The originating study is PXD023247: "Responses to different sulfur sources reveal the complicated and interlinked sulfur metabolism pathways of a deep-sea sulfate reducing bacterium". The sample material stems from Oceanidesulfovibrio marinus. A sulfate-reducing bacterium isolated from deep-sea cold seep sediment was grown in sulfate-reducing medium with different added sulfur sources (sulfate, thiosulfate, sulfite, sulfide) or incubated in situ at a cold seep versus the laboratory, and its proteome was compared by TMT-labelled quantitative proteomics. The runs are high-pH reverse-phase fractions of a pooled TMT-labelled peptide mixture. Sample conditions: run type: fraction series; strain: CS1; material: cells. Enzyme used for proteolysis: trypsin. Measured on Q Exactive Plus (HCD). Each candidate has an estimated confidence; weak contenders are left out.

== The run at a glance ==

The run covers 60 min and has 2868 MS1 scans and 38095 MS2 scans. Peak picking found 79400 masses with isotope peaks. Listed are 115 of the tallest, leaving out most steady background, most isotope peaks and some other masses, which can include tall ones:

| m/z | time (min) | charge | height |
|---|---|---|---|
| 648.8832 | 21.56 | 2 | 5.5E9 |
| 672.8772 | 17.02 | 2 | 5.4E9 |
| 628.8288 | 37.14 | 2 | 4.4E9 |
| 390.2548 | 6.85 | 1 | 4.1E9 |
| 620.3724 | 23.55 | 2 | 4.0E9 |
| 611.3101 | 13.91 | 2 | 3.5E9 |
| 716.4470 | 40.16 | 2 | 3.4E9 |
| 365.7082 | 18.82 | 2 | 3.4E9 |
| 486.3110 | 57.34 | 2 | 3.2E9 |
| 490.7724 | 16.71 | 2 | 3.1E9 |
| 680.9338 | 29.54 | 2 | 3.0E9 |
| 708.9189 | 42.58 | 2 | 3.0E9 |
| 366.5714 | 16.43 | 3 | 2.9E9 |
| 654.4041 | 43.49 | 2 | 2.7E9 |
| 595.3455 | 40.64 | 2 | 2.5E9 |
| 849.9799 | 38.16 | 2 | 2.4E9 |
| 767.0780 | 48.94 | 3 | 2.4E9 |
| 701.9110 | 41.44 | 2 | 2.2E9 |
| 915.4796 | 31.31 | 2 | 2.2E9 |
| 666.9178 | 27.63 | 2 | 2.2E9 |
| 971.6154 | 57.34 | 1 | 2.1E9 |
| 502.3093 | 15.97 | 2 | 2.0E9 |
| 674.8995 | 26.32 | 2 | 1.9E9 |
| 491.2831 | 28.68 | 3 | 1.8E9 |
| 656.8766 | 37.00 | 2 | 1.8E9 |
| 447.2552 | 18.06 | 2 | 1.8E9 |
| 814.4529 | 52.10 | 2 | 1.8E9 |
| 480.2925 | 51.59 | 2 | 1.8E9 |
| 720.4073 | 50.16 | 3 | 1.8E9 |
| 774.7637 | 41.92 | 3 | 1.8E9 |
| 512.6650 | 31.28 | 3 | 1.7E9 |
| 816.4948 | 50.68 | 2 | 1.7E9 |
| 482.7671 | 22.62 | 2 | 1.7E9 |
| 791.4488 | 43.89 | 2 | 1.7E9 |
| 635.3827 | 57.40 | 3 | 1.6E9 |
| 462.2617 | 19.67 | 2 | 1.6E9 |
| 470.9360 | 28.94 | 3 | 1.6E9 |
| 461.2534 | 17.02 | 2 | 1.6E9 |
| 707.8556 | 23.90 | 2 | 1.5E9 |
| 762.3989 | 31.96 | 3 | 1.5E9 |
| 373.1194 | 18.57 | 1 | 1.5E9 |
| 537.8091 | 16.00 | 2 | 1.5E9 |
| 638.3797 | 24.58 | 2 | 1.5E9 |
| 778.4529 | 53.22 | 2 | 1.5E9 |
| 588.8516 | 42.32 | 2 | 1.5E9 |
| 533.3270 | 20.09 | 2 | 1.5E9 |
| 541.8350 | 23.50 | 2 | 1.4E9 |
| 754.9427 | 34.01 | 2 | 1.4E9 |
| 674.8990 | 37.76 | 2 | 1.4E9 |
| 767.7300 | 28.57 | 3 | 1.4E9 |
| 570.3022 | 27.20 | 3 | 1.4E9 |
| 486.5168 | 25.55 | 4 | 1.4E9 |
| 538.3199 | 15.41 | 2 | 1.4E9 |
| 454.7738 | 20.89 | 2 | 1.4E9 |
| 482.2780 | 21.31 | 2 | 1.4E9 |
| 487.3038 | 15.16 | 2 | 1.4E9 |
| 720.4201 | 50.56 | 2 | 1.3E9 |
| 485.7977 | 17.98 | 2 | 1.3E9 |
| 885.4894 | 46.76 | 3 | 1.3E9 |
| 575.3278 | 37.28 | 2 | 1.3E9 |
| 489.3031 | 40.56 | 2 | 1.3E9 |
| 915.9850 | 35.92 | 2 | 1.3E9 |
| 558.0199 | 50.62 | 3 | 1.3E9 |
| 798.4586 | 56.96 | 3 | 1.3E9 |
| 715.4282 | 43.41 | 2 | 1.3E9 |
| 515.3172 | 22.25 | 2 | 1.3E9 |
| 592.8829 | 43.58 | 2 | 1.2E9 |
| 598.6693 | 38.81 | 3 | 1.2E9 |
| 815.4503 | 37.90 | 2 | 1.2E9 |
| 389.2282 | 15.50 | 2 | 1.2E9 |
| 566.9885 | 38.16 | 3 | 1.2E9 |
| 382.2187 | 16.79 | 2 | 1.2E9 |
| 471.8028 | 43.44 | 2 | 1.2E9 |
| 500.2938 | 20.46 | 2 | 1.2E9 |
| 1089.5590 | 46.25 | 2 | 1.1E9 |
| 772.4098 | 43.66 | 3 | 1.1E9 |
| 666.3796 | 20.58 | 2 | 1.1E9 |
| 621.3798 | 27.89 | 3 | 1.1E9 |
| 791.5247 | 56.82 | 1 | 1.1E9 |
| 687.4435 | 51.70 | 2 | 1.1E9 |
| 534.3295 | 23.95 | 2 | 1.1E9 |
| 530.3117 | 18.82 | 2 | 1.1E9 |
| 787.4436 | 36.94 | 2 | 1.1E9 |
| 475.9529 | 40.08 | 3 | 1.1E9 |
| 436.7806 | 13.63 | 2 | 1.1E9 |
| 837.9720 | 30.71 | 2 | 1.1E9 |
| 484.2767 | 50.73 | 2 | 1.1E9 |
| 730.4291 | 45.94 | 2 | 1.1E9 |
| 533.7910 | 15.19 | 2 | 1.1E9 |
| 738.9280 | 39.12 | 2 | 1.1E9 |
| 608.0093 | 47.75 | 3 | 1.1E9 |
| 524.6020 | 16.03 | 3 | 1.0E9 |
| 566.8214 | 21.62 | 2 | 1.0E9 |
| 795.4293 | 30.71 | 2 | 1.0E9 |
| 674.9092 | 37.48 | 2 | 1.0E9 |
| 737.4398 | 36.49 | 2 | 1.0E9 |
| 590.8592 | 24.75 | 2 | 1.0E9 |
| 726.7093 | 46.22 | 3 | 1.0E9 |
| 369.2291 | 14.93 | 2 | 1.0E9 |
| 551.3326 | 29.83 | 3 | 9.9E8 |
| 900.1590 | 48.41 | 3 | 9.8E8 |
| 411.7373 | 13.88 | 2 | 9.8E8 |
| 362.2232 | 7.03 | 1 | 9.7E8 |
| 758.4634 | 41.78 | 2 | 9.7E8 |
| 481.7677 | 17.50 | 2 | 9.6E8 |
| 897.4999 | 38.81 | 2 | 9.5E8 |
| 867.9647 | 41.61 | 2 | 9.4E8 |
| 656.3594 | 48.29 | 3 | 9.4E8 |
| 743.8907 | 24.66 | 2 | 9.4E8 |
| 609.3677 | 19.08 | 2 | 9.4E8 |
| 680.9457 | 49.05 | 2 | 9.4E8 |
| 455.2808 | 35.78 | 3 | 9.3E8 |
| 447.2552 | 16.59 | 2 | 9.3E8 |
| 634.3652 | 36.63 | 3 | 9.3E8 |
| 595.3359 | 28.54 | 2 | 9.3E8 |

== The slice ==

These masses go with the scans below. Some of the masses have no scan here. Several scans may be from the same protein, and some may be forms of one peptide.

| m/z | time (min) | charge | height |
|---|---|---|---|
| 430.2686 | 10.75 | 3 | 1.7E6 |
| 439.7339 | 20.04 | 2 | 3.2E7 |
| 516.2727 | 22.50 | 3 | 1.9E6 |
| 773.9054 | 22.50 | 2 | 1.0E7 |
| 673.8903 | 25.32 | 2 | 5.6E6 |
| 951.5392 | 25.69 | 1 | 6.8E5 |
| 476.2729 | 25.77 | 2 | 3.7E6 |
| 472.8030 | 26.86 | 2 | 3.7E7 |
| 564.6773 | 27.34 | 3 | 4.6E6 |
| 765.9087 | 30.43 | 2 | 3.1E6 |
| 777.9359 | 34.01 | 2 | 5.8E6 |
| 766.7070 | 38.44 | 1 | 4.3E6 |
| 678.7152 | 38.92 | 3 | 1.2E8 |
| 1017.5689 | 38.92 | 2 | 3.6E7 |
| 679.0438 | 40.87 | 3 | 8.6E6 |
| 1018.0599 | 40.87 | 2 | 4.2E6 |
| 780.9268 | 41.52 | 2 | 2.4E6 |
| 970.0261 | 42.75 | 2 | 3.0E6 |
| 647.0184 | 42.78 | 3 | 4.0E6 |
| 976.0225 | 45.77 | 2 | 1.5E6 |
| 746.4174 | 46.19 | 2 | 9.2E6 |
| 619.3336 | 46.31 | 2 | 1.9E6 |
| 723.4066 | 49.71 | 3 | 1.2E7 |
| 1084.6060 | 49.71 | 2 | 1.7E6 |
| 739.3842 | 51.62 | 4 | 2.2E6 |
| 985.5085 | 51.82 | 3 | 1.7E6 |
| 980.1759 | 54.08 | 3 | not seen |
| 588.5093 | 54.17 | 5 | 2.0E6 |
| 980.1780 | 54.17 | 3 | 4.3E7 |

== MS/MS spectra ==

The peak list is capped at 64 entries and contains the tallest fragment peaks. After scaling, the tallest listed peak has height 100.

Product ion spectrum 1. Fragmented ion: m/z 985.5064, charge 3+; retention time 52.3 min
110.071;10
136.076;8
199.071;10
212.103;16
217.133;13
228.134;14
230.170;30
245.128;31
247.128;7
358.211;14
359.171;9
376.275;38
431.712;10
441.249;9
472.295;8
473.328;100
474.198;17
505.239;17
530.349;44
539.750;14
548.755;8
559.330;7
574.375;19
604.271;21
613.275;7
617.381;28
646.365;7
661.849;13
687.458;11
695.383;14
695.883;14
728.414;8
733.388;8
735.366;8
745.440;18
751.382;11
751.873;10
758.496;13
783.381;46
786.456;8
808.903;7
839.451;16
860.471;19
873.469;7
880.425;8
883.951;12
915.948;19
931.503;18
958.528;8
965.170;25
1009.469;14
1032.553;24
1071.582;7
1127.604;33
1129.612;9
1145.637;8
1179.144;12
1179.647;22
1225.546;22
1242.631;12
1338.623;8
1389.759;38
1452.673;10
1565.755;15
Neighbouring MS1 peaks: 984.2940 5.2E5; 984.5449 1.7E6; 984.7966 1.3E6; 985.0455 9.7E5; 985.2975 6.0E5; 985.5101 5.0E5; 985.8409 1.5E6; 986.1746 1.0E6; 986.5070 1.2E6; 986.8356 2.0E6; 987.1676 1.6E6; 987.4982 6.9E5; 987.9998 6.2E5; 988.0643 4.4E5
Potential peptides:
- [TMT6plex]-ELSSSM[Oxidation]ESEINLPFITADQSGPK[TMT6plex] (99%)
Fragment ions: 217.133 is internal-PF-CO | 228.134 is internal-IN | 230.170 is intact tag | 245.128 is internal-PF | 358.211 is internal-LPF | 376.275 is y(1) | 472.295 is b(2) | 473.328 is y(2) | 530.349 is y(3) | 559.330 is b(3) | 617.381 is y(4) | 646.365 is b(4) | 695.383 is y(11)²⁺ | 695.883 is y(11)²⁺ M+1 | 728.414 is y(5)-NH3 | 733.388 is b(5) | 745.440 is y(5) | 860.471 is y(6) | 880.425 is b(6) | 931.503 is y(7) | 1009.469 is b(7) | 1032.553 is y(8) | 1145.637 is y(9) | 1225.546 is b(9) | 1338.623 is b(10) | 1389.759 is y(11) | 1452.673 is b(11) | 1565.755 is b(12)

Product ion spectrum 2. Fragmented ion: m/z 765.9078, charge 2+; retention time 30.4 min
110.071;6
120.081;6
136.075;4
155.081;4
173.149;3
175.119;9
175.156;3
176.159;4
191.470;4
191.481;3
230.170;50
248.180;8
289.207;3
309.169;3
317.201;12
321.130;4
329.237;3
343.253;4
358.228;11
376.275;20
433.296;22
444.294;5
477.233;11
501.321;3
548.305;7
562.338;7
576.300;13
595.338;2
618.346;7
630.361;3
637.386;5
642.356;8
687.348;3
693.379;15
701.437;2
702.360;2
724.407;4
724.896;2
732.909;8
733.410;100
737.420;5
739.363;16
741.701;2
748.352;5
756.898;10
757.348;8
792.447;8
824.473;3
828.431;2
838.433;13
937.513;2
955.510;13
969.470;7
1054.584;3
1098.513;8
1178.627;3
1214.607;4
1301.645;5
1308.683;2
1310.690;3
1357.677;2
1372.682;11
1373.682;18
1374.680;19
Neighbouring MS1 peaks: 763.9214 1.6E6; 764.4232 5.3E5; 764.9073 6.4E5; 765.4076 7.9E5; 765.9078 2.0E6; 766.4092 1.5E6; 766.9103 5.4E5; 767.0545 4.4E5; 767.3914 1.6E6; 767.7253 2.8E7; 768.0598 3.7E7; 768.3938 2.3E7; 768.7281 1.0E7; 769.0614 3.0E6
Potential peptides:
- [TMT6plex]-SC[Carbamidomethyl]VYVMEGK[TMT6plex] (99%)
Fragment ions: 136.075 is imm. Y | 230.170 is intact tag | 289.207 is a(1) | 317.201 is b(1) | 376.275 is y(1) | 433.296 is y(2) | 477.233 is b(2) | 548.305 is a(3) | 562.338 is y(3) | 576.300 is b(3) | 693.379 is y(4) | 739.363 is b(4) | 756.898 is parent-H2O²⁺ | 792.447 is y(5) | 838.433 is b(5) | 955.510 is y(6) | 969.470 is b(6) | 1054.584 is y(7) | 1098.513 is b(7) | 1214.607 is y(8)

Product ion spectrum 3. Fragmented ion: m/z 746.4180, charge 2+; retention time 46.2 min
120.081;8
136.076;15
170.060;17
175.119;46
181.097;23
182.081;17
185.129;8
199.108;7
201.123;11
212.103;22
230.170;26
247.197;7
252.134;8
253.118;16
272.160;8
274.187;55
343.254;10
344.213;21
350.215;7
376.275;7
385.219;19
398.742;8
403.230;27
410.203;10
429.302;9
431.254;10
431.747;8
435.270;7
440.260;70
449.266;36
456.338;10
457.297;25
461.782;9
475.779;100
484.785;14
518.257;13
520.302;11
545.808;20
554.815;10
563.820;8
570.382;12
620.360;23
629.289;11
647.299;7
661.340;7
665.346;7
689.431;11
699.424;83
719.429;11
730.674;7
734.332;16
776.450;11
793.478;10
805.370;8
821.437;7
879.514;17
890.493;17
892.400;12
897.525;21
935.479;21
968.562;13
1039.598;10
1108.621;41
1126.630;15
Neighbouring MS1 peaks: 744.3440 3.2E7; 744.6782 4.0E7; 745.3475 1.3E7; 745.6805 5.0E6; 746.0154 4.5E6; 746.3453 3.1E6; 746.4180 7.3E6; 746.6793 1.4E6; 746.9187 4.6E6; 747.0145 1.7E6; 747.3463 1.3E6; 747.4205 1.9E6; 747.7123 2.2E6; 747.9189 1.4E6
Potential peptides:
- [TMT6plex]-IINEPTAASLAY (99%)
Fragment ions: 136.076 is imm. Y | 182.081 is y(1) | 230.170 is intact tag | 253.118 is y(2) | 272.160 is internal-ASL | 343.254 is b(1) | 456.338 is b(2) | 570.382 is b(3) | 699.424 is b(4) | 879.514 is b(6)-H2O | 897.525 is b(6) | 968.562 is b(7) | 1039.598 is b(8) | 1108.621 is b(9)-H2O | 1126.630 is b(9)

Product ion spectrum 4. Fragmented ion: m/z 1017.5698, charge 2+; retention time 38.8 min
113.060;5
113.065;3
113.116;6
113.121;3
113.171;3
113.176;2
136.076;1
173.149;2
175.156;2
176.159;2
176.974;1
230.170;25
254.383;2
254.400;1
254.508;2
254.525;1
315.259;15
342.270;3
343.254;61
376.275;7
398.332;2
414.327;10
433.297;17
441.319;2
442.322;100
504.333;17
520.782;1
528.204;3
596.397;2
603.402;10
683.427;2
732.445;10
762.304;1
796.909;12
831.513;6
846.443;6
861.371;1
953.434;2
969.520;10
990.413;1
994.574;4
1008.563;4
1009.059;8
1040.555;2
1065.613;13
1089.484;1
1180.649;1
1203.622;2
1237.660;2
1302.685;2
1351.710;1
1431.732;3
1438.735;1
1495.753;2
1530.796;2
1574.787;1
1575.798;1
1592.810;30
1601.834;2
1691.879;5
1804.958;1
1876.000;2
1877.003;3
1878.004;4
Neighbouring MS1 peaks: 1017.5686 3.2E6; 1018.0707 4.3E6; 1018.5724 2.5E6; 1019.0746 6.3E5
Potential peptides:
- [TMT6plex]-IVPGSNGDAYVEVAGK[TMT6plex] (99%)
Fragment ions: 136.076 is imm. Y | 230.170 is intact tag | 315.259 is a(1) | 343.254 is b(1) | 376.275 is y(1) | 414.327 is a(2) | 433.297 is y(2) | 442.322 is b(2) | 504.333 is y(3) | 528.204 is internal-PGSNGD | 596.397 is b(4) | 603.402 is y(4) | 683.427 is b(5) | 732.445 is y(5) | 796.909 is y(14)²⁺ | 831.513 is y(6) | 846.443 is y(15)²⁺ | 969.520 is b(8) | 994.574 is y(7) | 1008.563 is parent-H2O²⁺ | 1009.059 is parent-NH3²⁺ | 1040.555 is b(9) | 1065.613 is y(8) | 1180.649 is y(9) | 1203.622 is b(10) | 1237.660 is y(10) | 1302.685 is b(11) | 1351.710 is y(11) | 1431.732 is b(12) | 1438.735 is y(12) | 1495.753 is y(13) | 1530.796 is b(13) | 1574.787 is y(14)-H2O | 1575.798 is y(14)-H2O M+1 | 1592.810 is y(14) | 1601.834 is b(14) | 1691.879 is y(15)

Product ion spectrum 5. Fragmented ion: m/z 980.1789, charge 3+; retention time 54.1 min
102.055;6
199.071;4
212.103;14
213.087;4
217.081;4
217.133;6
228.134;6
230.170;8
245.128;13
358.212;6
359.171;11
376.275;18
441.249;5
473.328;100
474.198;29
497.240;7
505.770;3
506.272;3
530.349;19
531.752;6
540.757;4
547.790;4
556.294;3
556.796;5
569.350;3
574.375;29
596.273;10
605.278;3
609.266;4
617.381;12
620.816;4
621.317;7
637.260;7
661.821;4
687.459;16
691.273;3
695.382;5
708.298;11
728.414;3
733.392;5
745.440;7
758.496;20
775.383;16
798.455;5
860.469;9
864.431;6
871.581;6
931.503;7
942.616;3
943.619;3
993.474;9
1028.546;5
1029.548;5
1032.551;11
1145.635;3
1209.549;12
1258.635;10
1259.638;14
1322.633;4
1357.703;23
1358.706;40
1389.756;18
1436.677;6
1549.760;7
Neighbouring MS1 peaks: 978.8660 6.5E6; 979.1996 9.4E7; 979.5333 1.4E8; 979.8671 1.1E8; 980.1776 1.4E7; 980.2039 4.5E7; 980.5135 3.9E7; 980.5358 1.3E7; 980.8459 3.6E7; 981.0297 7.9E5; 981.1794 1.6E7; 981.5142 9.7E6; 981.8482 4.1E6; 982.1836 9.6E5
Against scan 1, the neutral mass is about 15.98 Da lighter. The peaks in common include that scan's y(4), y(5), y(6), y(7), y(8), y(9), y(11) and y(11)²⁺. Moved by the same mass: that scan's b(6) to 864.431, b(7) to 993.474, b(9) to 1209.549, b(10) to 1322.633, b(11) to 1436.677.
Potential peptides:
- [TMT6plex]-ELSSSMESEINLPFITADQSGPK[TMT6plex] (99%)
Fragment ions: 102.055 is imm. E | 199.071 is internal-ES-H2O | 217.081 is internal-ES | 217.133 is internal-PF-CO | 228.134 is internal-IN | 230.170 is intact tag | 245.128 is internal-PF | 358.212 is internal-LPF | 376.275 is y(1) | 473.328 is y(2) | 530.349 is y(3) | 617.381 is y(4) | 695.382 is y(11)²⁺ | 728.414 is y(5)-NH3 | 733.392 is b(5) | 745.440 is y(5) | 860.469 is y(6) | 864.431 is b(6) | 931.503 is y(7) | 993.474 is b(7) | 1032.551 is y(8) | 1145.635 is y(9) | 1209.549 is b(9) | 1322.633 is b(10) | 1389.756 is y(11) | 1436.677 is b(11) | 1549.760 is b(12)

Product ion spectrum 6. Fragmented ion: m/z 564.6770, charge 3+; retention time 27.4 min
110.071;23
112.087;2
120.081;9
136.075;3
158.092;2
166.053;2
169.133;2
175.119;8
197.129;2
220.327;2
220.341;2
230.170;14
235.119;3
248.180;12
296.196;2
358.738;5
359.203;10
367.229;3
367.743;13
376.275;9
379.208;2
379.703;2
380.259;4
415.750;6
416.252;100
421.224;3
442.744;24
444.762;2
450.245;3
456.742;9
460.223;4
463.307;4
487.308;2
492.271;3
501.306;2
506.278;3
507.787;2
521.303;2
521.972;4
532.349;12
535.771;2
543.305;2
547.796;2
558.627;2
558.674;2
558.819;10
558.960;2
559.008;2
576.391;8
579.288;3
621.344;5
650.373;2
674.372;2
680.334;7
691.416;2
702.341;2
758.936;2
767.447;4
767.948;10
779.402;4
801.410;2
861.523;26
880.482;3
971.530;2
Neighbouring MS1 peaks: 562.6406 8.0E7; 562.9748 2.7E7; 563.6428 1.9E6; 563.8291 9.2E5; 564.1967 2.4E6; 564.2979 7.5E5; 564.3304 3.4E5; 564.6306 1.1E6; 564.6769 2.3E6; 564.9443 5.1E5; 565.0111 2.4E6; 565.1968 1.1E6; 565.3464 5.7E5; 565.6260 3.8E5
Potential peptides:
- [TMT6plex]-K[TMT6plex]EN[Deamidated]GIDLSK[TMT6plex] (99%)
Fragment ions: 230.170 is intact tag | 358.738 is b(2)²⁺ | 376.275 is y(1) | 416.252 is b(3)²⁺ | 444.762 is b(4)²⁺ | 463.307 is y(2) | 501.306 is b(5)²⁺ | 558.674 is parent-H2O³⁺ | 558.819 is b(6)²⁺ | 559.008 is parent-H2O³⁺ M+1 | 576.391 is y(3) | 691.416 is y(4) | 861.523 is y(6)

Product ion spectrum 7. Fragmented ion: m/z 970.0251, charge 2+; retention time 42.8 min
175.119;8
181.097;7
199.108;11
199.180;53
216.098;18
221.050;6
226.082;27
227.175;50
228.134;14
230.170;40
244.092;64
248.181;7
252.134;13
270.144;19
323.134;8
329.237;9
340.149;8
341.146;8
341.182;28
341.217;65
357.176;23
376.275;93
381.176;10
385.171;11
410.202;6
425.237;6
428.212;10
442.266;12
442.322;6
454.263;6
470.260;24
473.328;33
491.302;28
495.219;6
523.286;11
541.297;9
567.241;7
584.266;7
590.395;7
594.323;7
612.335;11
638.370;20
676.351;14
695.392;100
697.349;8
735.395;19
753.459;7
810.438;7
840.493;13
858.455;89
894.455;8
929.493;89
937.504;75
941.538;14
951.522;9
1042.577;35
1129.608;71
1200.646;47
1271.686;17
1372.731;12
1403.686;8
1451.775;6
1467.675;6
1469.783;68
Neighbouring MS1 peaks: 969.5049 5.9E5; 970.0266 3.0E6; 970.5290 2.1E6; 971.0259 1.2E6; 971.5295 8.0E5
Potential peptides:
- IINEPTAASLAYGFDK[TMT6plex] (99%)
Fragment ions: 181.097 is internal-PT-H2O | 199.108 is internal-PT | 199.180 is a(2) | 216.098 is internal-NE-CO | 226.082 is internal-NE-H2O | 227.175 is b(2) | 228.134 is internal-IN | 230.170 is intact tag | 244.092 is internal-NE | 252.134 is internal-PTA-H2O | 270.144 is internal-PTA | 323.134 is internal-NEP-H2O | 341.146 is internal-NEP | 341.182 is internal-PTAA | 341.217 is b(3) | 357.176 is internal-INE | 376.275 is y(1) | 428.212 is internal-PTAAS | 442.266 is a(4) | 470.260 is b(4) | 491.302 is y(2) | 541.297 is internal-PTAASL | 638.370 is y(3) | 695.392 is y(4) | 735.395 is y(12)²⁺ | 810.438 is b(8) | 858.455 is y(5) | 929.493 is y(6) | 1042.577 is y(7) | 1129.608 is y(8) | 1200.646 is y(9) | 1271.686 is y(10) | 1372.731 is y(11) | 1451.775 is y(12)-H2O | 1469.783 is y(12)

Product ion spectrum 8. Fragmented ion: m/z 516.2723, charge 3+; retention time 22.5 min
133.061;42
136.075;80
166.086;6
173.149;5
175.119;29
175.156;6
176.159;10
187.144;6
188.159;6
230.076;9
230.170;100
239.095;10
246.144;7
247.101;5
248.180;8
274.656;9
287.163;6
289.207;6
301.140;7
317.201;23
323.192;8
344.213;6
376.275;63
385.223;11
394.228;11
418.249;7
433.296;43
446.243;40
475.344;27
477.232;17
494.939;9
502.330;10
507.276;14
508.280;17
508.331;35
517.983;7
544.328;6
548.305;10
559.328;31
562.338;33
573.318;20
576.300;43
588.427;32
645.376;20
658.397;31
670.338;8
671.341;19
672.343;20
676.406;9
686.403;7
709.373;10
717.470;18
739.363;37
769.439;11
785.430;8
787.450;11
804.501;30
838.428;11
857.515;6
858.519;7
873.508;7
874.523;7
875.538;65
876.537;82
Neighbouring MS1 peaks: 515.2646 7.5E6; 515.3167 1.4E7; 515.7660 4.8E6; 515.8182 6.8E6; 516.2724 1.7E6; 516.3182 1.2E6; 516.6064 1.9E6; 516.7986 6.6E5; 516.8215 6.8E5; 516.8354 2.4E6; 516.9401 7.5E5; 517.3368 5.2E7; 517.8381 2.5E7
Compared with scan 2, the neutral mass is about 15.99 Da heavier. Shared peaks include that scan's b(1), b(2), b(3), b(4), b(5), y(1), y(2) and y(3). Moved by the same mass: that scan's y(4) to 709.373.
Potential peptides:
- [TMT6plex]-SC[Carbamidomethyl]VYVM[Oxidation]EGK[TMT6plex] (99%)
Fragment ions: 136.075 is imm. Y | 230.170 is intact tag | 289.207 is a(1) | 317.201 is b(1) | 376.275 is y(1) | 433.296 is y(2) | 477.232 is b(2) | 494.939 is parent-CH4SO³⁺ | 544.328 is y(3)-H2O | 548.305 is a(3) | 562.338 is y(3) | 576.300 is b(3) | 645.376 is y(4)-CH4SO | 709.373 is y(4) | 739.363 is b(4) | 838.428 is b(5)

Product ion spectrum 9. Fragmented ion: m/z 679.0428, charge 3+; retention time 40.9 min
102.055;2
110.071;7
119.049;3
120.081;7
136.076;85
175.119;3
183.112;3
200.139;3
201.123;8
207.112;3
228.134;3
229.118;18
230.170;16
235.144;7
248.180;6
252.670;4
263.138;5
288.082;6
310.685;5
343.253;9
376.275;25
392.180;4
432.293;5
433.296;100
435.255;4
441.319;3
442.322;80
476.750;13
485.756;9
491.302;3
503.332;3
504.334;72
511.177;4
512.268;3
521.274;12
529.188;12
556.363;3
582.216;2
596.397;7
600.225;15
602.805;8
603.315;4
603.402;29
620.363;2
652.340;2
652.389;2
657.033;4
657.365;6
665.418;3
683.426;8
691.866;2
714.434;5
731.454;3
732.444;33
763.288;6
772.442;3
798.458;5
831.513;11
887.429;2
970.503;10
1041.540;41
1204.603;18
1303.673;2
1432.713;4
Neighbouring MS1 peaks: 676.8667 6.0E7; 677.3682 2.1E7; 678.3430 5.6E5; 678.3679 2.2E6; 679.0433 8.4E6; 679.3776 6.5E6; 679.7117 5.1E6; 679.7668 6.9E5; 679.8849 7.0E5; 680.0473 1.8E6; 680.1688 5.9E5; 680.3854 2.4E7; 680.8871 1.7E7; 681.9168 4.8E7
Relative to scan 4, this peptide measures about 0.98 Da heavier. Recurring here: that scan's b(4), b(5), y(1), y(2), y(3), y(4), y(5) and y(6). Moved by the same mass: that scan's b(8) to 970.503, b(9) to 1041.540, b(10) to 1204.603, b(11) to 1303.673, b(12) to 1432.713.
Potential peptides:
- [TMT6plex]-IVPGSN[Deamidated]GDAYVEVAGK[TMT6plex] (99%)
Fragment ions: 102.055 is imm. E | 136.076 is imm. Y | 201.123 is internal-VE-CO | 228.134 is internal-VAG | 229.118 is internal-VE | 230.170 is intact tag | 235.144 is internal-YV-CO | 252.670 is y(3)²⁺ | 263.138 is internal-YV | 288.082 is internal-N[Deamidated]GD | 343.253 is b(1) | 376.275 is y(1) | 392.180 is internal-YVE | 433.296 is y(2) | 442.322 is b(2) | 504.334 is y(3) | 529.188 is internal-PGSN[Deamidated]GD | 596.397 is b(4) | 603.402 is y(4) | 665.418 is b(5)-H2O | 683.426 is b(5) | 714.434 is y(5)-H2O | 732.444 is y(5) | 798.458 is b(6) | 831.513 is y(6) | 970.503 is b(8) | 1041.540 is b(9) | 1204.603 is b(10) | 1303.673 is b(11) | 1432.713 is b(12)

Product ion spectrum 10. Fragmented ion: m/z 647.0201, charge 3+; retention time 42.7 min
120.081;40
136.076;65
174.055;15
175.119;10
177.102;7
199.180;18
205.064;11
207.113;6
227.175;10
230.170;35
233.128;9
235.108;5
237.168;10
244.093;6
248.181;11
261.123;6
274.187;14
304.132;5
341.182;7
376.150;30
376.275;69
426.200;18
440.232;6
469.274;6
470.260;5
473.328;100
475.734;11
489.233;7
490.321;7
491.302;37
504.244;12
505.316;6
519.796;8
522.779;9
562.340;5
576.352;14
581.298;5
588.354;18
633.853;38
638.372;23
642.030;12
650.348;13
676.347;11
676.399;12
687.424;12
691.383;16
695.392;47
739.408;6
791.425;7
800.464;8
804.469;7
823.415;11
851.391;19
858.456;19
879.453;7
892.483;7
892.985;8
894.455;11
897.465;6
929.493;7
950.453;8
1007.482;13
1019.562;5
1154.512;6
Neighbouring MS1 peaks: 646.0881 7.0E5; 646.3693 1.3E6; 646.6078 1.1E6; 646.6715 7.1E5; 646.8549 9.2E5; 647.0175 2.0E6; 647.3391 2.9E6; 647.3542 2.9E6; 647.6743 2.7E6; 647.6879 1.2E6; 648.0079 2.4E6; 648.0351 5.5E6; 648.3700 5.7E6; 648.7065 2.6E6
The same neutral mass as scan 7, in a different charge state and at about the same time. The peaks in common include scan 7's b(2), b(4), y(1), y(2), y(3), y(4), y(5) and y(6).
Potential peptides:
- IINEPTAASLAYGFDK[TMT6plex] (99%)
Fragment ions: 120.081 is imm. F | 136.076 is imm. Y | 199.180 is a(2) | 227.175 is b(2) | 230.170 is intact tag | 341.182 is internal-PTAA | 376.275 is y(1) | 470.260 is b(4) | 491.302 is y(2) | 638.372 is y(3) | 650.348 is b(6)-H2O | 695.392 is y(4) | 858.456 is y(5) | 879.453 is b(9)-H2O | 897.465 is b(9) | 929.493 is y(6)

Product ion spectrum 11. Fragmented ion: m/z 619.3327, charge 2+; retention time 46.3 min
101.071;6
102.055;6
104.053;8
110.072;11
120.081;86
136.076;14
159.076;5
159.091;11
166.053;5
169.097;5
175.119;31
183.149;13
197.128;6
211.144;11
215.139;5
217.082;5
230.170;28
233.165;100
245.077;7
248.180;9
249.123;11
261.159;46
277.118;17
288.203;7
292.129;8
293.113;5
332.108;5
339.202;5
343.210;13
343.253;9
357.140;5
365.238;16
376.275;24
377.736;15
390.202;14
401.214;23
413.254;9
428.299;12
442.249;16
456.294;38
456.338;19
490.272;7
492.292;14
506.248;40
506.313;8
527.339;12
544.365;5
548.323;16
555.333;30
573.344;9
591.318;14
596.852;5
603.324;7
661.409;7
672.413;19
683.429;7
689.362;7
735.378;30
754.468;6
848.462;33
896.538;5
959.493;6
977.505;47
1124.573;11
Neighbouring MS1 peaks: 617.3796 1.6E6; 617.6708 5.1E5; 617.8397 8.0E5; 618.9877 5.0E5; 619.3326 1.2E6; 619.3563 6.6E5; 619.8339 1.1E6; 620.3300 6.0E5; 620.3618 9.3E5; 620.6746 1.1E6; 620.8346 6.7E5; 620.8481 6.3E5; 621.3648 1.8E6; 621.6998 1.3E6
Potential peptides:
- LFELDQGFLR (99%)
Fragment ions: 101.071 is imm. Q | 102.055 is imm. E | 120.081 is imm. F | 175.119 is y(1) | 233.165 is a(2) | 249.123 is internal-FE-CO | 261.159 is b(2) | 277.118 is internal-FE | 288.203 is y(2) | 390.202 is b(3) | 492.292 is y(4) | 603.324 is y(5)-NH3 | 735.378 is y(6) | 848.462 is y(7) | 959.493 is y(8)-H2O | 977.505 is y(8) | 1124.573 is y(9)

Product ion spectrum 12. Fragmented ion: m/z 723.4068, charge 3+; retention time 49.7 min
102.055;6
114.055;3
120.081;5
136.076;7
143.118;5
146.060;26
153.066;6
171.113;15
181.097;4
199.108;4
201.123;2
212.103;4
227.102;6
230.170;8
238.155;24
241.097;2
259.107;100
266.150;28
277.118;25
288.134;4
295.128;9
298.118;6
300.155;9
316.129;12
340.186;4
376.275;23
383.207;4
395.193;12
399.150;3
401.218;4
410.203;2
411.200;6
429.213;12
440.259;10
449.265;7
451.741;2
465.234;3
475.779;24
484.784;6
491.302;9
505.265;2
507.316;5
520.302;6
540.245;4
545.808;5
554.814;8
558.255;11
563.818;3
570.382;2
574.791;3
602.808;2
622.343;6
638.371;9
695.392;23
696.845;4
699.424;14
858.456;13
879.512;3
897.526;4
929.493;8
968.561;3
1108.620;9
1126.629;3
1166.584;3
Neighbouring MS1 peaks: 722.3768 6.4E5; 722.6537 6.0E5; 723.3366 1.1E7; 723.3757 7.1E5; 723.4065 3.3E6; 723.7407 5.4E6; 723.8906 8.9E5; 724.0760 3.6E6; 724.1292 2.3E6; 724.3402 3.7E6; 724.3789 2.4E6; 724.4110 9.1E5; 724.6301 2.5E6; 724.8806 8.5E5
Compared with scan 10, the neutral mass is about 229.16 Da heavier. Shared peaks include scan 10's y(1), y(2), y(3), y(4), y(5) and y(6). Shifted by that mass: scan 10's b(4) to 699.424, b(9) to 1126.629.
Potential peptides:
- [TMT6plex]-IINEPTAASLAYGFDK[TMT6plex] (99%)
Fragment ions: 102.055 is imm. E | 120.081 is imm. F | 136.076 is imm. Y | 230.170 is intact tag | 376.275 is y(1) | 491.302 is y(2) | 570.382 is b(3) | 638.371 is y(3) | 695.392 is y(4) | 699.424 is b(4) | 858.456 is y(5) | 879.512 is b(6)-H2O | 897.526 is b(6) | 929.493 is y(6) | 968.561 is b(7) | 1108.620 is b(9)-H2O | 1126.629 is b(9)

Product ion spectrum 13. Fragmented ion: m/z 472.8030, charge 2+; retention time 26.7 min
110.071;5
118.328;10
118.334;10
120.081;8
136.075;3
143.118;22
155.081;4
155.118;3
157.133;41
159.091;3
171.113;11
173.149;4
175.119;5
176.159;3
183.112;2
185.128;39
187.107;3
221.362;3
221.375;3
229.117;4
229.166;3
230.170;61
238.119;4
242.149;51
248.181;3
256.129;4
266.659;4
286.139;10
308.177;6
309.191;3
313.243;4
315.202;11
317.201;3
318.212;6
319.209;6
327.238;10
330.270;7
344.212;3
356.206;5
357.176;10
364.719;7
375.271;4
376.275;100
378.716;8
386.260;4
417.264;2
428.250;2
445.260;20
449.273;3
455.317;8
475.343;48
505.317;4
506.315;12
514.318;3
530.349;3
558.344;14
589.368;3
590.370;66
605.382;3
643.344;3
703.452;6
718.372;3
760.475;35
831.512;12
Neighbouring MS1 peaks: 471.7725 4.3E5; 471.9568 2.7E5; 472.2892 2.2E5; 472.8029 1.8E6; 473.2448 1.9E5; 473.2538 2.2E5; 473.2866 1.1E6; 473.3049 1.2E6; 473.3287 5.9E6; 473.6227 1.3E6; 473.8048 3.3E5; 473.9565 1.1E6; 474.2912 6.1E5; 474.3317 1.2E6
Potential peptides:
- IAGLDVK[TMT6plex] (99%)
Fragment ions: 143.118 is internal-GL-CO | 157.133 is a(2) | 171.113 is internal-GL | 185.128 is b(2) | 229.117 is internal-LD | 230.170 is intact tag | 242.149 is b(3) | 286.139 is internal-GLD | 357.176 is internal-AGLD | 376.275 is y(1) | 475.343 is y(2) | 590.370 is y(3) | 703.452 is y(4) | 760.475 is y(5) | 831.512 is y(6)

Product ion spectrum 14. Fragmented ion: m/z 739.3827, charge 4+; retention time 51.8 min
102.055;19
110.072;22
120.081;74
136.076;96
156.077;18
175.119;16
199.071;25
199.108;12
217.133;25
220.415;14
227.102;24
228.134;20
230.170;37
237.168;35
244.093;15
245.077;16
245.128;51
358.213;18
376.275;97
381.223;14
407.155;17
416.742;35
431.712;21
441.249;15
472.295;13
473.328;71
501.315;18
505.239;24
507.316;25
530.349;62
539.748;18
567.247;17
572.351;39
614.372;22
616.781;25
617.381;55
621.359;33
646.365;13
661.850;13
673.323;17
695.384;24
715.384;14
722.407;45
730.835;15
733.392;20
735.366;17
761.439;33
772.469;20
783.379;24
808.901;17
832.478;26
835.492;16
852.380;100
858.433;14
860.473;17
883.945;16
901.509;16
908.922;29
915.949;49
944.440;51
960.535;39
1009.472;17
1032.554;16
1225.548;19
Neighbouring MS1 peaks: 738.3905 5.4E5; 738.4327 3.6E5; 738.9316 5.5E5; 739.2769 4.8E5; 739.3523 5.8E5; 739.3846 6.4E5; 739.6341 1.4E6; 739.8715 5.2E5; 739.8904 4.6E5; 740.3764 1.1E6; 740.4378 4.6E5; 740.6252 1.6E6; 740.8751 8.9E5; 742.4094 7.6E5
The same neutral mass as scan 1, in a different charge state. Shared peaks include scan 1's b(9), y(1), y(2), y(3), y(4), y(6), y(8) and y(11)²⁺.
Potential peptides:
- [TMT6plex]-ELSSSM[Oxidation]ESEINLPFITADQSGPK[TMT6plex] (99%)
Fragment ions: 102.055 is imm. E | 120.081 is imm. F | 230.170 is intact tag | 237.168 is y(2)²⁺ | 358.213 is internal-LPF | 376.275 is y(1) | 472.295 is b(2) | 473.328 is y(2) | 530.349 is y(3) | 617.381 is y(4) | 646.365 is b(4) | 695.384 is y(11)²⁺ | 715.384 is b(5)-H2O | 733.392 is b(5) | 860.473 is y(6) | 1009.472 is b(7) | 1032.554 is y(8) | 1225.548 is b(9)

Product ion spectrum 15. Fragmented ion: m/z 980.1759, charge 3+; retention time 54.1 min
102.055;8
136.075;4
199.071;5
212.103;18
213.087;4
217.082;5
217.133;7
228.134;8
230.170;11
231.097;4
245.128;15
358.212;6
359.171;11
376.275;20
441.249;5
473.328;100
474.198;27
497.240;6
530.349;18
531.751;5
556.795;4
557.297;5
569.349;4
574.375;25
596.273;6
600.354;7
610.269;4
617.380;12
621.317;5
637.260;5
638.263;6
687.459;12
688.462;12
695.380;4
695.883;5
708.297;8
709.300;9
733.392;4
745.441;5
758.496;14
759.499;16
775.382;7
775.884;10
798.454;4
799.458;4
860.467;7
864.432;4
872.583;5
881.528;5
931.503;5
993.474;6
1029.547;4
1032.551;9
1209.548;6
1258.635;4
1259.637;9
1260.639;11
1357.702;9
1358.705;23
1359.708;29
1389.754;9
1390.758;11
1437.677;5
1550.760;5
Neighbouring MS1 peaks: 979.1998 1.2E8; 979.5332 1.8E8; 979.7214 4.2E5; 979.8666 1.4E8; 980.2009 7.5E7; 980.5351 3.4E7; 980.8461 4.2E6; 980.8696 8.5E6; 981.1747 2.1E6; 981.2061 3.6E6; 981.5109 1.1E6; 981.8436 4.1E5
Same precursor as scan 5 and at about the same time. Shared peaks include scan 5's y(3), y(4), y(5), y(6), y(7), y(8), y(11) and y(11)²⁺.
Potential peptides:
- [TMT6plex]-ELSSSMESEINLPFITADQSGPK[TMT6plex] (99%)
Fragment ions: 102.055 is imm. E | 230.170 is intact tag | 358.212 is internal-LPF | 376.275 is y(1) | 473.328 is y(2) | 530.349 is y(3) | 600.354 is y(4)-NH3 | 617.380 is y(4) | 695.380 is y(11)²⁺ | 695.883 is y(11)²⁺ M+1 | 733.392 is b(5) | 745.441 is y(5) | 860.467 is y(6) | 864.432 is b(6) | 931.503 is y(7) | 993.474 is b(7) | 1032.551 is y(8) | 1209.548 is b(9) | 1389.754 is y(11) | 1390.758 is y(11) M+1

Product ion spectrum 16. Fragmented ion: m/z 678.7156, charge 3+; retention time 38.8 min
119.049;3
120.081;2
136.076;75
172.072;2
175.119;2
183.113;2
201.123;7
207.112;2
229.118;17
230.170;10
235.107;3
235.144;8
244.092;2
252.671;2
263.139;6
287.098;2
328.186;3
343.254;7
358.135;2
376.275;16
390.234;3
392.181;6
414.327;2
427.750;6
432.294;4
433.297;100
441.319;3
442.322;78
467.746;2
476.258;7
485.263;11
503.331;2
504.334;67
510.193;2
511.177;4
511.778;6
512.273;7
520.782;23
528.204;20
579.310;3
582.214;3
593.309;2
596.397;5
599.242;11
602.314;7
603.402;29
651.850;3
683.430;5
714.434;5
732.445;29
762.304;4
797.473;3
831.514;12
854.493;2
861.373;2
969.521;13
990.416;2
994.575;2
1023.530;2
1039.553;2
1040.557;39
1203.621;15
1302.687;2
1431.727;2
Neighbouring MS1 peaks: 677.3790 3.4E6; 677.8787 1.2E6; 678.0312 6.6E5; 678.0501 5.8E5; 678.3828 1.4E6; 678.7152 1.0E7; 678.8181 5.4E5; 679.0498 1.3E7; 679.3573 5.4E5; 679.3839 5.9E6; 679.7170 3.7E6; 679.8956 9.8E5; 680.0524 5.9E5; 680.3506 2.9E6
The same neutral mass as scan 4, at another charge and at about the same time. The peaks in common include that scan's b(12), y(1), y(2), y(3), y(4), y(5), y(6) and y(7).
Potential peptides:
- [TMT6plex]-IVPGSNGDAYVEVAGK[TMT6plex] (99%)
Fragment ions: 136.076 is imm. Y | 172.072 is internal-NG | 201.123 is internal-VE-CO | 207.112 is internal-AY-CO | 229.118 is internal-VE | 230.170 is intact tag | 235.107 is internal-AY | 235.144 is internal-YV-CO | 244.092 is internal-GDA | 252.671 is y(3)²⁺ | 263.139 is internal-YV | 287.098 is internal-NGD | 328.186 is internal-VEV | 343.254 is b(1) | 358.135 is internal-NGDA | 376.275 is y(1) | 392.181 is internal-YVE | 414.327 is a(2) | 433.297 is y(2) | 442.322 is b(2) | 504.334 is y(3) | 528.204 is internal-PGSNGD | 596.397 is b(4) | 603.402 is y(4) | 683.430 is b(5) | 714.434 is y(5)-H2O | 732.445 is y(5) | 797.473 is b(6) | 831.514 is y(6) | 854.493 is b(7) | 969.521 is b(8) | 994.575 is y(7) | 1023.530 is b(9)-NH3 | 1040.557 is b(9) | 1203.621 is b(10) | 1302.687 is b(11) | 1431.727 is b(12)

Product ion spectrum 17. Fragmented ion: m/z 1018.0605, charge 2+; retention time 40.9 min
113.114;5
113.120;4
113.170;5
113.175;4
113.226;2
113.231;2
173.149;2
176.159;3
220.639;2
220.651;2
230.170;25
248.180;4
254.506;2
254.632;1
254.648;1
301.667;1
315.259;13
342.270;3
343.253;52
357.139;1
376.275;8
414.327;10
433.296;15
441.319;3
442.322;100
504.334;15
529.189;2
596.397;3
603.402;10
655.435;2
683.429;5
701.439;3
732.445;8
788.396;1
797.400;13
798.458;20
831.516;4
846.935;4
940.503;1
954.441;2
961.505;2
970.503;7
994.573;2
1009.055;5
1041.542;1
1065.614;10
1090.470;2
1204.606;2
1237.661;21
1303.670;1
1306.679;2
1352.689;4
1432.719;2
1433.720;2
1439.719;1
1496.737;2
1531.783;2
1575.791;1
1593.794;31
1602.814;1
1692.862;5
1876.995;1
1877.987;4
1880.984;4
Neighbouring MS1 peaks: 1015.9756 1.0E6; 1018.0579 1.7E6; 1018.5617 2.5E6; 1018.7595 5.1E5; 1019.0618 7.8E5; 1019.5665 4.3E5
The same neutral mass as scan 9, in a different charge state and at about the same time. Shared peaks include that scan's b(11), b(12), y(1), y(2), y(3), y(4), y(5) and y(6).
Potential peptides:
- [TMT6plex]-IVPGSN[Deamidated]GDAYVEVAGK[TMT6plex] (99%)
Fragment ions: 230.170 is intact tag | 315.259 is a(1) | 343.253 is b(1) | 357.139 is internal-PGSN[Deamidated] | 376.275 is y(1) | 414.327 is a(2) | 433.296 is y(2) | 442.322 is b(2) | 504.334 is y(3) | 529.189 is internal-PGSN[Deamidated]GD | 596.397 is b(4) | 603.402 is y(4) | 655.435 is a(5) | 683.429 is b(5) | 732.445 is y(5) | 788.396 is y(14)-H2O²⁺ | 797.400 is y(14)²⁺ | 798.458 is b(6) | 831.516 is y(6) | 846.935 is y(15)²⁺ | 970.503 is b(8) | 994.573 is y(7) | 1009.055 is parent-H2O²⁺ | 1041.542 is b(9) | 1065.614 is y(8) | 1204.606 is b(10) | 1237.661 is y(10) | 1303.670 is b(11) | 1352.689 is y(11) | 1432.719 is b(12) | 1433.720 is b(12) M+1 | 1439.719 is y(12) | 1496.737 is y(13) | 1531.783 is b(13) | 1575.791 is y(14)-H2O | 1593.794 is y(14) | 1602.814 is b(14) | 1692.862 is y(15)

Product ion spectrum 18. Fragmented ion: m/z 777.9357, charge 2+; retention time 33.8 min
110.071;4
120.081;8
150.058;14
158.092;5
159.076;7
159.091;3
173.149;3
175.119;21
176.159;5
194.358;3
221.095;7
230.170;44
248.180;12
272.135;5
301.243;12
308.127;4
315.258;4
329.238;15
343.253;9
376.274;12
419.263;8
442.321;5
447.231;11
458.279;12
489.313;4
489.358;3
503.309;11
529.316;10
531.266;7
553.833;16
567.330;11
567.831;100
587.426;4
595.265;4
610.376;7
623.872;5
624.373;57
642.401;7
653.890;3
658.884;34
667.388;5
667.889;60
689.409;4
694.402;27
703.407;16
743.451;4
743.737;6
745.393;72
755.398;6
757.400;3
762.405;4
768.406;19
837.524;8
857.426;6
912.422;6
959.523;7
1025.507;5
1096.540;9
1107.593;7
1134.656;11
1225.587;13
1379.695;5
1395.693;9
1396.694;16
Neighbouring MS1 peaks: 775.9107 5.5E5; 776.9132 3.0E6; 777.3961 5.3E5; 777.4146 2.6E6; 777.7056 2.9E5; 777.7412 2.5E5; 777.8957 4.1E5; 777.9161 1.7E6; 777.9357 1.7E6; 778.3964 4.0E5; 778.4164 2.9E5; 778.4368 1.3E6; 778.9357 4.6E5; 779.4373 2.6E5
Potential peptides:
- [TMT6plex]-K[TMT6plex]YSPAEISAM (99%)
Fragment ions: 150.058 is y(1) | 159.076 is internal-SA | 221.095 is y(2) | 230.170 is intact tag | 308.127 is y(3) | 503.309 is b(5)²⁺ | 567.831 is b(6)²⁺ | 587.426 is b(1) | 624.373 is b(7)²⁺ | 658.884 is b(8)-H2O²⁺ | 667.889 is b(8)²⁺ | 694.402 is b(9)-H2O²⁺ | 703.407 is b(9)²⁺ | 837.524 is b(3) | 1134.656 is b(6)

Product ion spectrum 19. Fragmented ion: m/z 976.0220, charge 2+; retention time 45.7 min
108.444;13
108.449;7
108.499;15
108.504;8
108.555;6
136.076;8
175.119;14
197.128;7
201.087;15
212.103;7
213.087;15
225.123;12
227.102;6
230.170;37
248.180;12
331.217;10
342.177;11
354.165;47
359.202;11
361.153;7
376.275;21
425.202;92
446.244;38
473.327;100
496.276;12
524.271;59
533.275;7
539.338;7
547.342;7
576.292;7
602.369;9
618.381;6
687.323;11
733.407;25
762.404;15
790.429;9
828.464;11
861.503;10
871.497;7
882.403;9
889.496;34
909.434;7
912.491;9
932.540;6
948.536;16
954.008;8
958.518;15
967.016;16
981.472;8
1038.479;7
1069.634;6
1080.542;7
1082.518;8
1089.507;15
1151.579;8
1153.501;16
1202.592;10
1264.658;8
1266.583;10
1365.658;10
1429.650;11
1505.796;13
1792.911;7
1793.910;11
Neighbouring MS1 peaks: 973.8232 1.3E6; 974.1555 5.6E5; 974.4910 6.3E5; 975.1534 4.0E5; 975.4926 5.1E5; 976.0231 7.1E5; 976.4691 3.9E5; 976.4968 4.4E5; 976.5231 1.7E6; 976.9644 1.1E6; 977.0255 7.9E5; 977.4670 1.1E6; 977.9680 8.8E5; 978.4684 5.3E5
Potential peptides:
- [TMT6plex]-TDSGYEVVAIITNPSR (99%)
Fragment ions: 136.076 is imm. Y | 175.119 is y(1) | 230.170 is intact tag | 331.217 is b(1) | 342.177 is y(3)-NH3 | 359.202 is y(3) | 446.244 is b(2) | 533.275 is b(3) | 871.497 is y(8) | 882.403 is b(6) | 967.016 is parent-H2O²⁺ | 981.472 is b(7) | 1069.634 is y(10) | 1080.542 is b(8) | 1151.579 is b(9) | 1264.658 is b(10) | 1505.796 is y(14)

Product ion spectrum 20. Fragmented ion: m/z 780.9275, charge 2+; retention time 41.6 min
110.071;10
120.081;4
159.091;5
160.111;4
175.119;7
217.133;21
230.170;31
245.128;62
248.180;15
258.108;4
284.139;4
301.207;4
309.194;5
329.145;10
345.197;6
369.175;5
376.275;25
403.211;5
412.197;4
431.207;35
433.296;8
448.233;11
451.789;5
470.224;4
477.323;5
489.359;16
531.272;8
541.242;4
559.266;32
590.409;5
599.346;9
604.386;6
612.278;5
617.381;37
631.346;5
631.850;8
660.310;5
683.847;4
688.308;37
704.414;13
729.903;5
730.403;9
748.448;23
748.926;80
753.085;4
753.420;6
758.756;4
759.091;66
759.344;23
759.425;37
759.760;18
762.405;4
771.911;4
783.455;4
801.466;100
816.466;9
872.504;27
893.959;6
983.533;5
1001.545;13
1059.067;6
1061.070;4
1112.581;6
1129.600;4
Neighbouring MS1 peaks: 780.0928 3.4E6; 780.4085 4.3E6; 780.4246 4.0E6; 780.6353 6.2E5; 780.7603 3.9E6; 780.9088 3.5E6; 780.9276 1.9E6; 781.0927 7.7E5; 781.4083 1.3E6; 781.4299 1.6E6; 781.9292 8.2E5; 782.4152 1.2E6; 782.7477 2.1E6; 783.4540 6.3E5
Potential peptides:
- [TMT6plex]-AIELLQGGM[Oxidation]PMR (45%)
- [TMT6plex]-AIELLQGGMPM[Oxidation]R (5%)
- something unlisted (50%)
Too few site-determining ions to place the modification firmly.
Fragment ions (best match): 175.119 is y(1) | 230.170 is intact tag | 301.207 is b(1) | 403.211 is y(3) | 748.926 is parent-CH4SO²⁺ | 771.911 is parent-H2O²⁺

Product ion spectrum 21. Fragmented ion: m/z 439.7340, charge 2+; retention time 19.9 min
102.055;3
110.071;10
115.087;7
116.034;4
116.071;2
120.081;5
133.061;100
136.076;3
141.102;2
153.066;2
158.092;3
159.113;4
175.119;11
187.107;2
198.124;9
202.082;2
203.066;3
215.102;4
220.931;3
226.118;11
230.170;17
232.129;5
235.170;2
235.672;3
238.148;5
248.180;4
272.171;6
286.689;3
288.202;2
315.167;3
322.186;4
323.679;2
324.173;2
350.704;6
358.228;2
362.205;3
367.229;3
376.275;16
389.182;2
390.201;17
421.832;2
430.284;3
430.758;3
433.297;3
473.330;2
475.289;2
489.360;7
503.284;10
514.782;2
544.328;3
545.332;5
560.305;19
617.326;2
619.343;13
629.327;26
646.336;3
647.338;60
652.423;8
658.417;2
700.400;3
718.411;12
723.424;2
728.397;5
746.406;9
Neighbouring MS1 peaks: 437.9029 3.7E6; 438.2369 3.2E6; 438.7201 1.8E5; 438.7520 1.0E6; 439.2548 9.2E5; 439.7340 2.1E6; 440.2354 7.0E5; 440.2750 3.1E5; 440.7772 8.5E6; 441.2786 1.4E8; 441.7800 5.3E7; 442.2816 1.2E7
Potential peptides: no confident match

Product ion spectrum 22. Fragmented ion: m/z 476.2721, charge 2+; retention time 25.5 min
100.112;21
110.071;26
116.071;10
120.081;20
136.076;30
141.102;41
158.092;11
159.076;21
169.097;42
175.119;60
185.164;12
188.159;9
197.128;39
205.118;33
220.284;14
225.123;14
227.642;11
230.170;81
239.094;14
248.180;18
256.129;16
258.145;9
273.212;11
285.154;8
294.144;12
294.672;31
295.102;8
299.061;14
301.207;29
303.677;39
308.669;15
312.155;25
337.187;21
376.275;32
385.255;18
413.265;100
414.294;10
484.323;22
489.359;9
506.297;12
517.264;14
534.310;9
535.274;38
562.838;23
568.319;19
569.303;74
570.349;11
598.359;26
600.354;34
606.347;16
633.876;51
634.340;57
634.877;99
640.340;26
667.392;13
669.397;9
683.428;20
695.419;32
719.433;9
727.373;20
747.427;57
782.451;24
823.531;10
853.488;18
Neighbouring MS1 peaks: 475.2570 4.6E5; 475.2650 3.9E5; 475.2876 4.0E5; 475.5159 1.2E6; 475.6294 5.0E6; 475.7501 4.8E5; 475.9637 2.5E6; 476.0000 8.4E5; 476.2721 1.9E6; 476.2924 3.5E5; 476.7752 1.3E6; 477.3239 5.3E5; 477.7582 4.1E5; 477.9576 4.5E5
Potential peptides:
- [TMT6plex]-AM[Oxidation]SVIVS (90%)
Fragment ions: 205.118 is y(2) | 230.170 is intact tag | 273.212 is a(1) | 301.207 is b(1) | 517.264 is b(3)-H2O | 535.274 is b(3) | 606.347 is a(4) | 634.340 is b(4) | 683.428 is b(5)-CH4SO | 719.433 is a(5) | 747.427 is b(5)

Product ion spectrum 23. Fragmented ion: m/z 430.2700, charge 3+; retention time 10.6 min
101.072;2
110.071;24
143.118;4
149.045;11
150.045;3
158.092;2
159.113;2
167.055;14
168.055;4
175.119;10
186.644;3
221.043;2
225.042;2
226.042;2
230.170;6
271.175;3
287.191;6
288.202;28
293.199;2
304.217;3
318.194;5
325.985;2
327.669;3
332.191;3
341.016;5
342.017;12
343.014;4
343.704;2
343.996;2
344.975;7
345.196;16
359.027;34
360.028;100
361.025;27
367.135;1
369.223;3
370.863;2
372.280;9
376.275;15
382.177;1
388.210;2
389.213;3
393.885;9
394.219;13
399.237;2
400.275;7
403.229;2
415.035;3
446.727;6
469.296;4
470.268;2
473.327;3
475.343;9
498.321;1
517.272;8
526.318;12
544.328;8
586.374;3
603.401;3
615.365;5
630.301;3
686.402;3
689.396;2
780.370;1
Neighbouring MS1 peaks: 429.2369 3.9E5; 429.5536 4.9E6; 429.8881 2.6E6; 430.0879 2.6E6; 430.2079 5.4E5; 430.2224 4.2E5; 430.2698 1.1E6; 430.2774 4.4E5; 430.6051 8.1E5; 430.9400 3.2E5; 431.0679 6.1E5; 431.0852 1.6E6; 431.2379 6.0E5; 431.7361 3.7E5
Potential peptides:
- K[TMT6plex]ADAAQVK[TMT6plex] (65%)
- [TMT6plex]-KADAAQVK[TMT6plex] (10%)
- something unlisted (25%)
Too few site-determining ions to place the modification firmly.
Fragment ions (best match): 101.072 is imm. Q | 230.170 is intact tag | 343.704 is b(5)²⁺ | 376.275 is y(1) | 475.343 is y(2) | 526.318 is b(3)-H2O | 544.328 is b(3) | 586.374 is y(3)-NH3 | 603.401 is y(3) | 615.365 is b(4) | 686.402 is b(5)

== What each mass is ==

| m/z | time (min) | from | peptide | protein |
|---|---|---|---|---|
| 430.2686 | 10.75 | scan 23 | K[TMT6plex]ADAAQVK[TMT6plex] (uncertain) | dnaK, if the peptide is right |
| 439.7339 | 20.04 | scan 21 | no label | - |
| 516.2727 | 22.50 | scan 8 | [TMT6plex]-SC[Carbamidomethyl]VYVM[Oxidation]EGK[TMT6plex] | dnaK |
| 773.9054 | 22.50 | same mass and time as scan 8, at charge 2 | [TMT6plex]-SC[Carbamidomethyl]VYVM[Oxidation]EGK[TMT6plex] | dnaK |
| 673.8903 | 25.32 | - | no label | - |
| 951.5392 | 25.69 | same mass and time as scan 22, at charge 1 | [TMT6plex]-AM[Oxidation]SVIVS | Molybdenum-pterin-binding protein (A0A6P1ZGM8) |
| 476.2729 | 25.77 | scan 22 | [TMT6plex]-AM[Oxidation]SVIVS | Molybdenum-pterin-binding protein (A0A6P1ZGM8) |
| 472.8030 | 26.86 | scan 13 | IAGLDVK[TMT6plex] | dnaK |
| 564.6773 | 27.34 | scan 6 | [TMT6plex]-K[TMT6plex]EN[Deamidated]GIDLSK[TMT6plex] | dnaK |
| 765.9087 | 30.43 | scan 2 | [TMT6plex]-SC[Carbamidomethyl]VYVMEGK[TMT6plex] | dnaK |
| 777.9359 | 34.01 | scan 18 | [TMT6plex]-K[TMT6plex]YSPAEISAM | dnaK |
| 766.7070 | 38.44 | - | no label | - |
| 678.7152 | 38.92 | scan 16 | [TMT6plex]-IVPGSNGDAYVEVAGK[TMT6plex] | dnaK |
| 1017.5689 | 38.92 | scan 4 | [TMT6plex]-IVPGSNGDAYVEVAGK[TMT6plex] | dnaK |
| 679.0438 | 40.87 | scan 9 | [TMT6plex]-IVPGSN[Deamidated]GDAYVEVAGK[TMT6plex] | dnaK |
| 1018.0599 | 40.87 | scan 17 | [TMT6plex]-IVPGSN[Deamidated]GDAYVEVAGK[TMT6plex] | dnaK |
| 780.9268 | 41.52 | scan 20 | [TMT6plex]-AIELLQGGM[Oxidation]PMR (only a guess) | Molybdenum-pterin-binding protein (A0A6P1ZGM8), if the peptide is right |
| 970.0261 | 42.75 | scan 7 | IINEPTAASLAYGFDK[TMT6plex] | dnaK |
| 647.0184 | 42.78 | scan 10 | IINEPTAASLAYGFDK[TMT6plex] | dnaK |
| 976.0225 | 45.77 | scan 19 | [TMT6plex]-TDSGYEVVAIITNPSR | Molybdenum-pterin-binding protein (A0A6P1ZGM8) |
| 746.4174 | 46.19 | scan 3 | [TMT6plex]-IINEPTAASLAY | dnaK |
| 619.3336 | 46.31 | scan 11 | LFELDQGFLR | Molybdenum-pterin-binding protein (A0A6P1ZGM8) |
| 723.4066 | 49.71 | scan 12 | [TMT6plex]-IINEPTAASLAYGFDK[TMT6plex] | dnaK |
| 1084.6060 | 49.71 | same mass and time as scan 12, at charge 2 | [TMT6plex]-IINEPTAASLAYGFDK[TMT6plex] | dnaK |
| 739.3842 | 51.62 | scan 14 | [TMT6plex]-ELSSSM[Oxidation]ESEINLPFITADQSGPK[TMT6plex] | dnaK |
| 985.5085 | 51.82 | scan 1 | [TMT6plex]-ELSSSM[Oxidation]ESEINLPFITADQSGPK[TMT6plex] | dnaK |
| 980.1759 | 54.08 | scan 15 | [TMT6plex]-ELSSSMESEINLPFITADQSGPK[TMT6plex] | dnaK |
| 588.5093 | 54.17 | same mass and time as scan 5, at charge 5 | [TMT6plex]-ELSSSMESEINLPFITADQSGPK[TMT6plex] | dnaK |
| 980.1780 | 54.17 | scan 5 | [TMT6plex]-ELSSSMESEINLPFITADQSGPK[TMT6plex] | dnaK |

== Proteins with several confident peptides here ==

- Scans 1, 2, 3, 4, 5, 6, 7, 8, 9, 10, 12, 13, 14, 15, 16, 17 and 18: 8 peptides of Chaperone protein DnaK (dnaK, A0A6P1ZEN0). These scans cover residues 14-22, 92-117, 159-165, 167-182, 240-248 and 266-288 of its 638 residues. Scan 23 may belong here too.
- Scans 11, 19 and 22: 3 peptides of Molybdenum-pterin-binding protein (DQK91_11315, A0A6P1ZGM8). These scans cover residues 163-172, 277-292 and 381-387 of its 387 residues. Scan 20 may belong here too.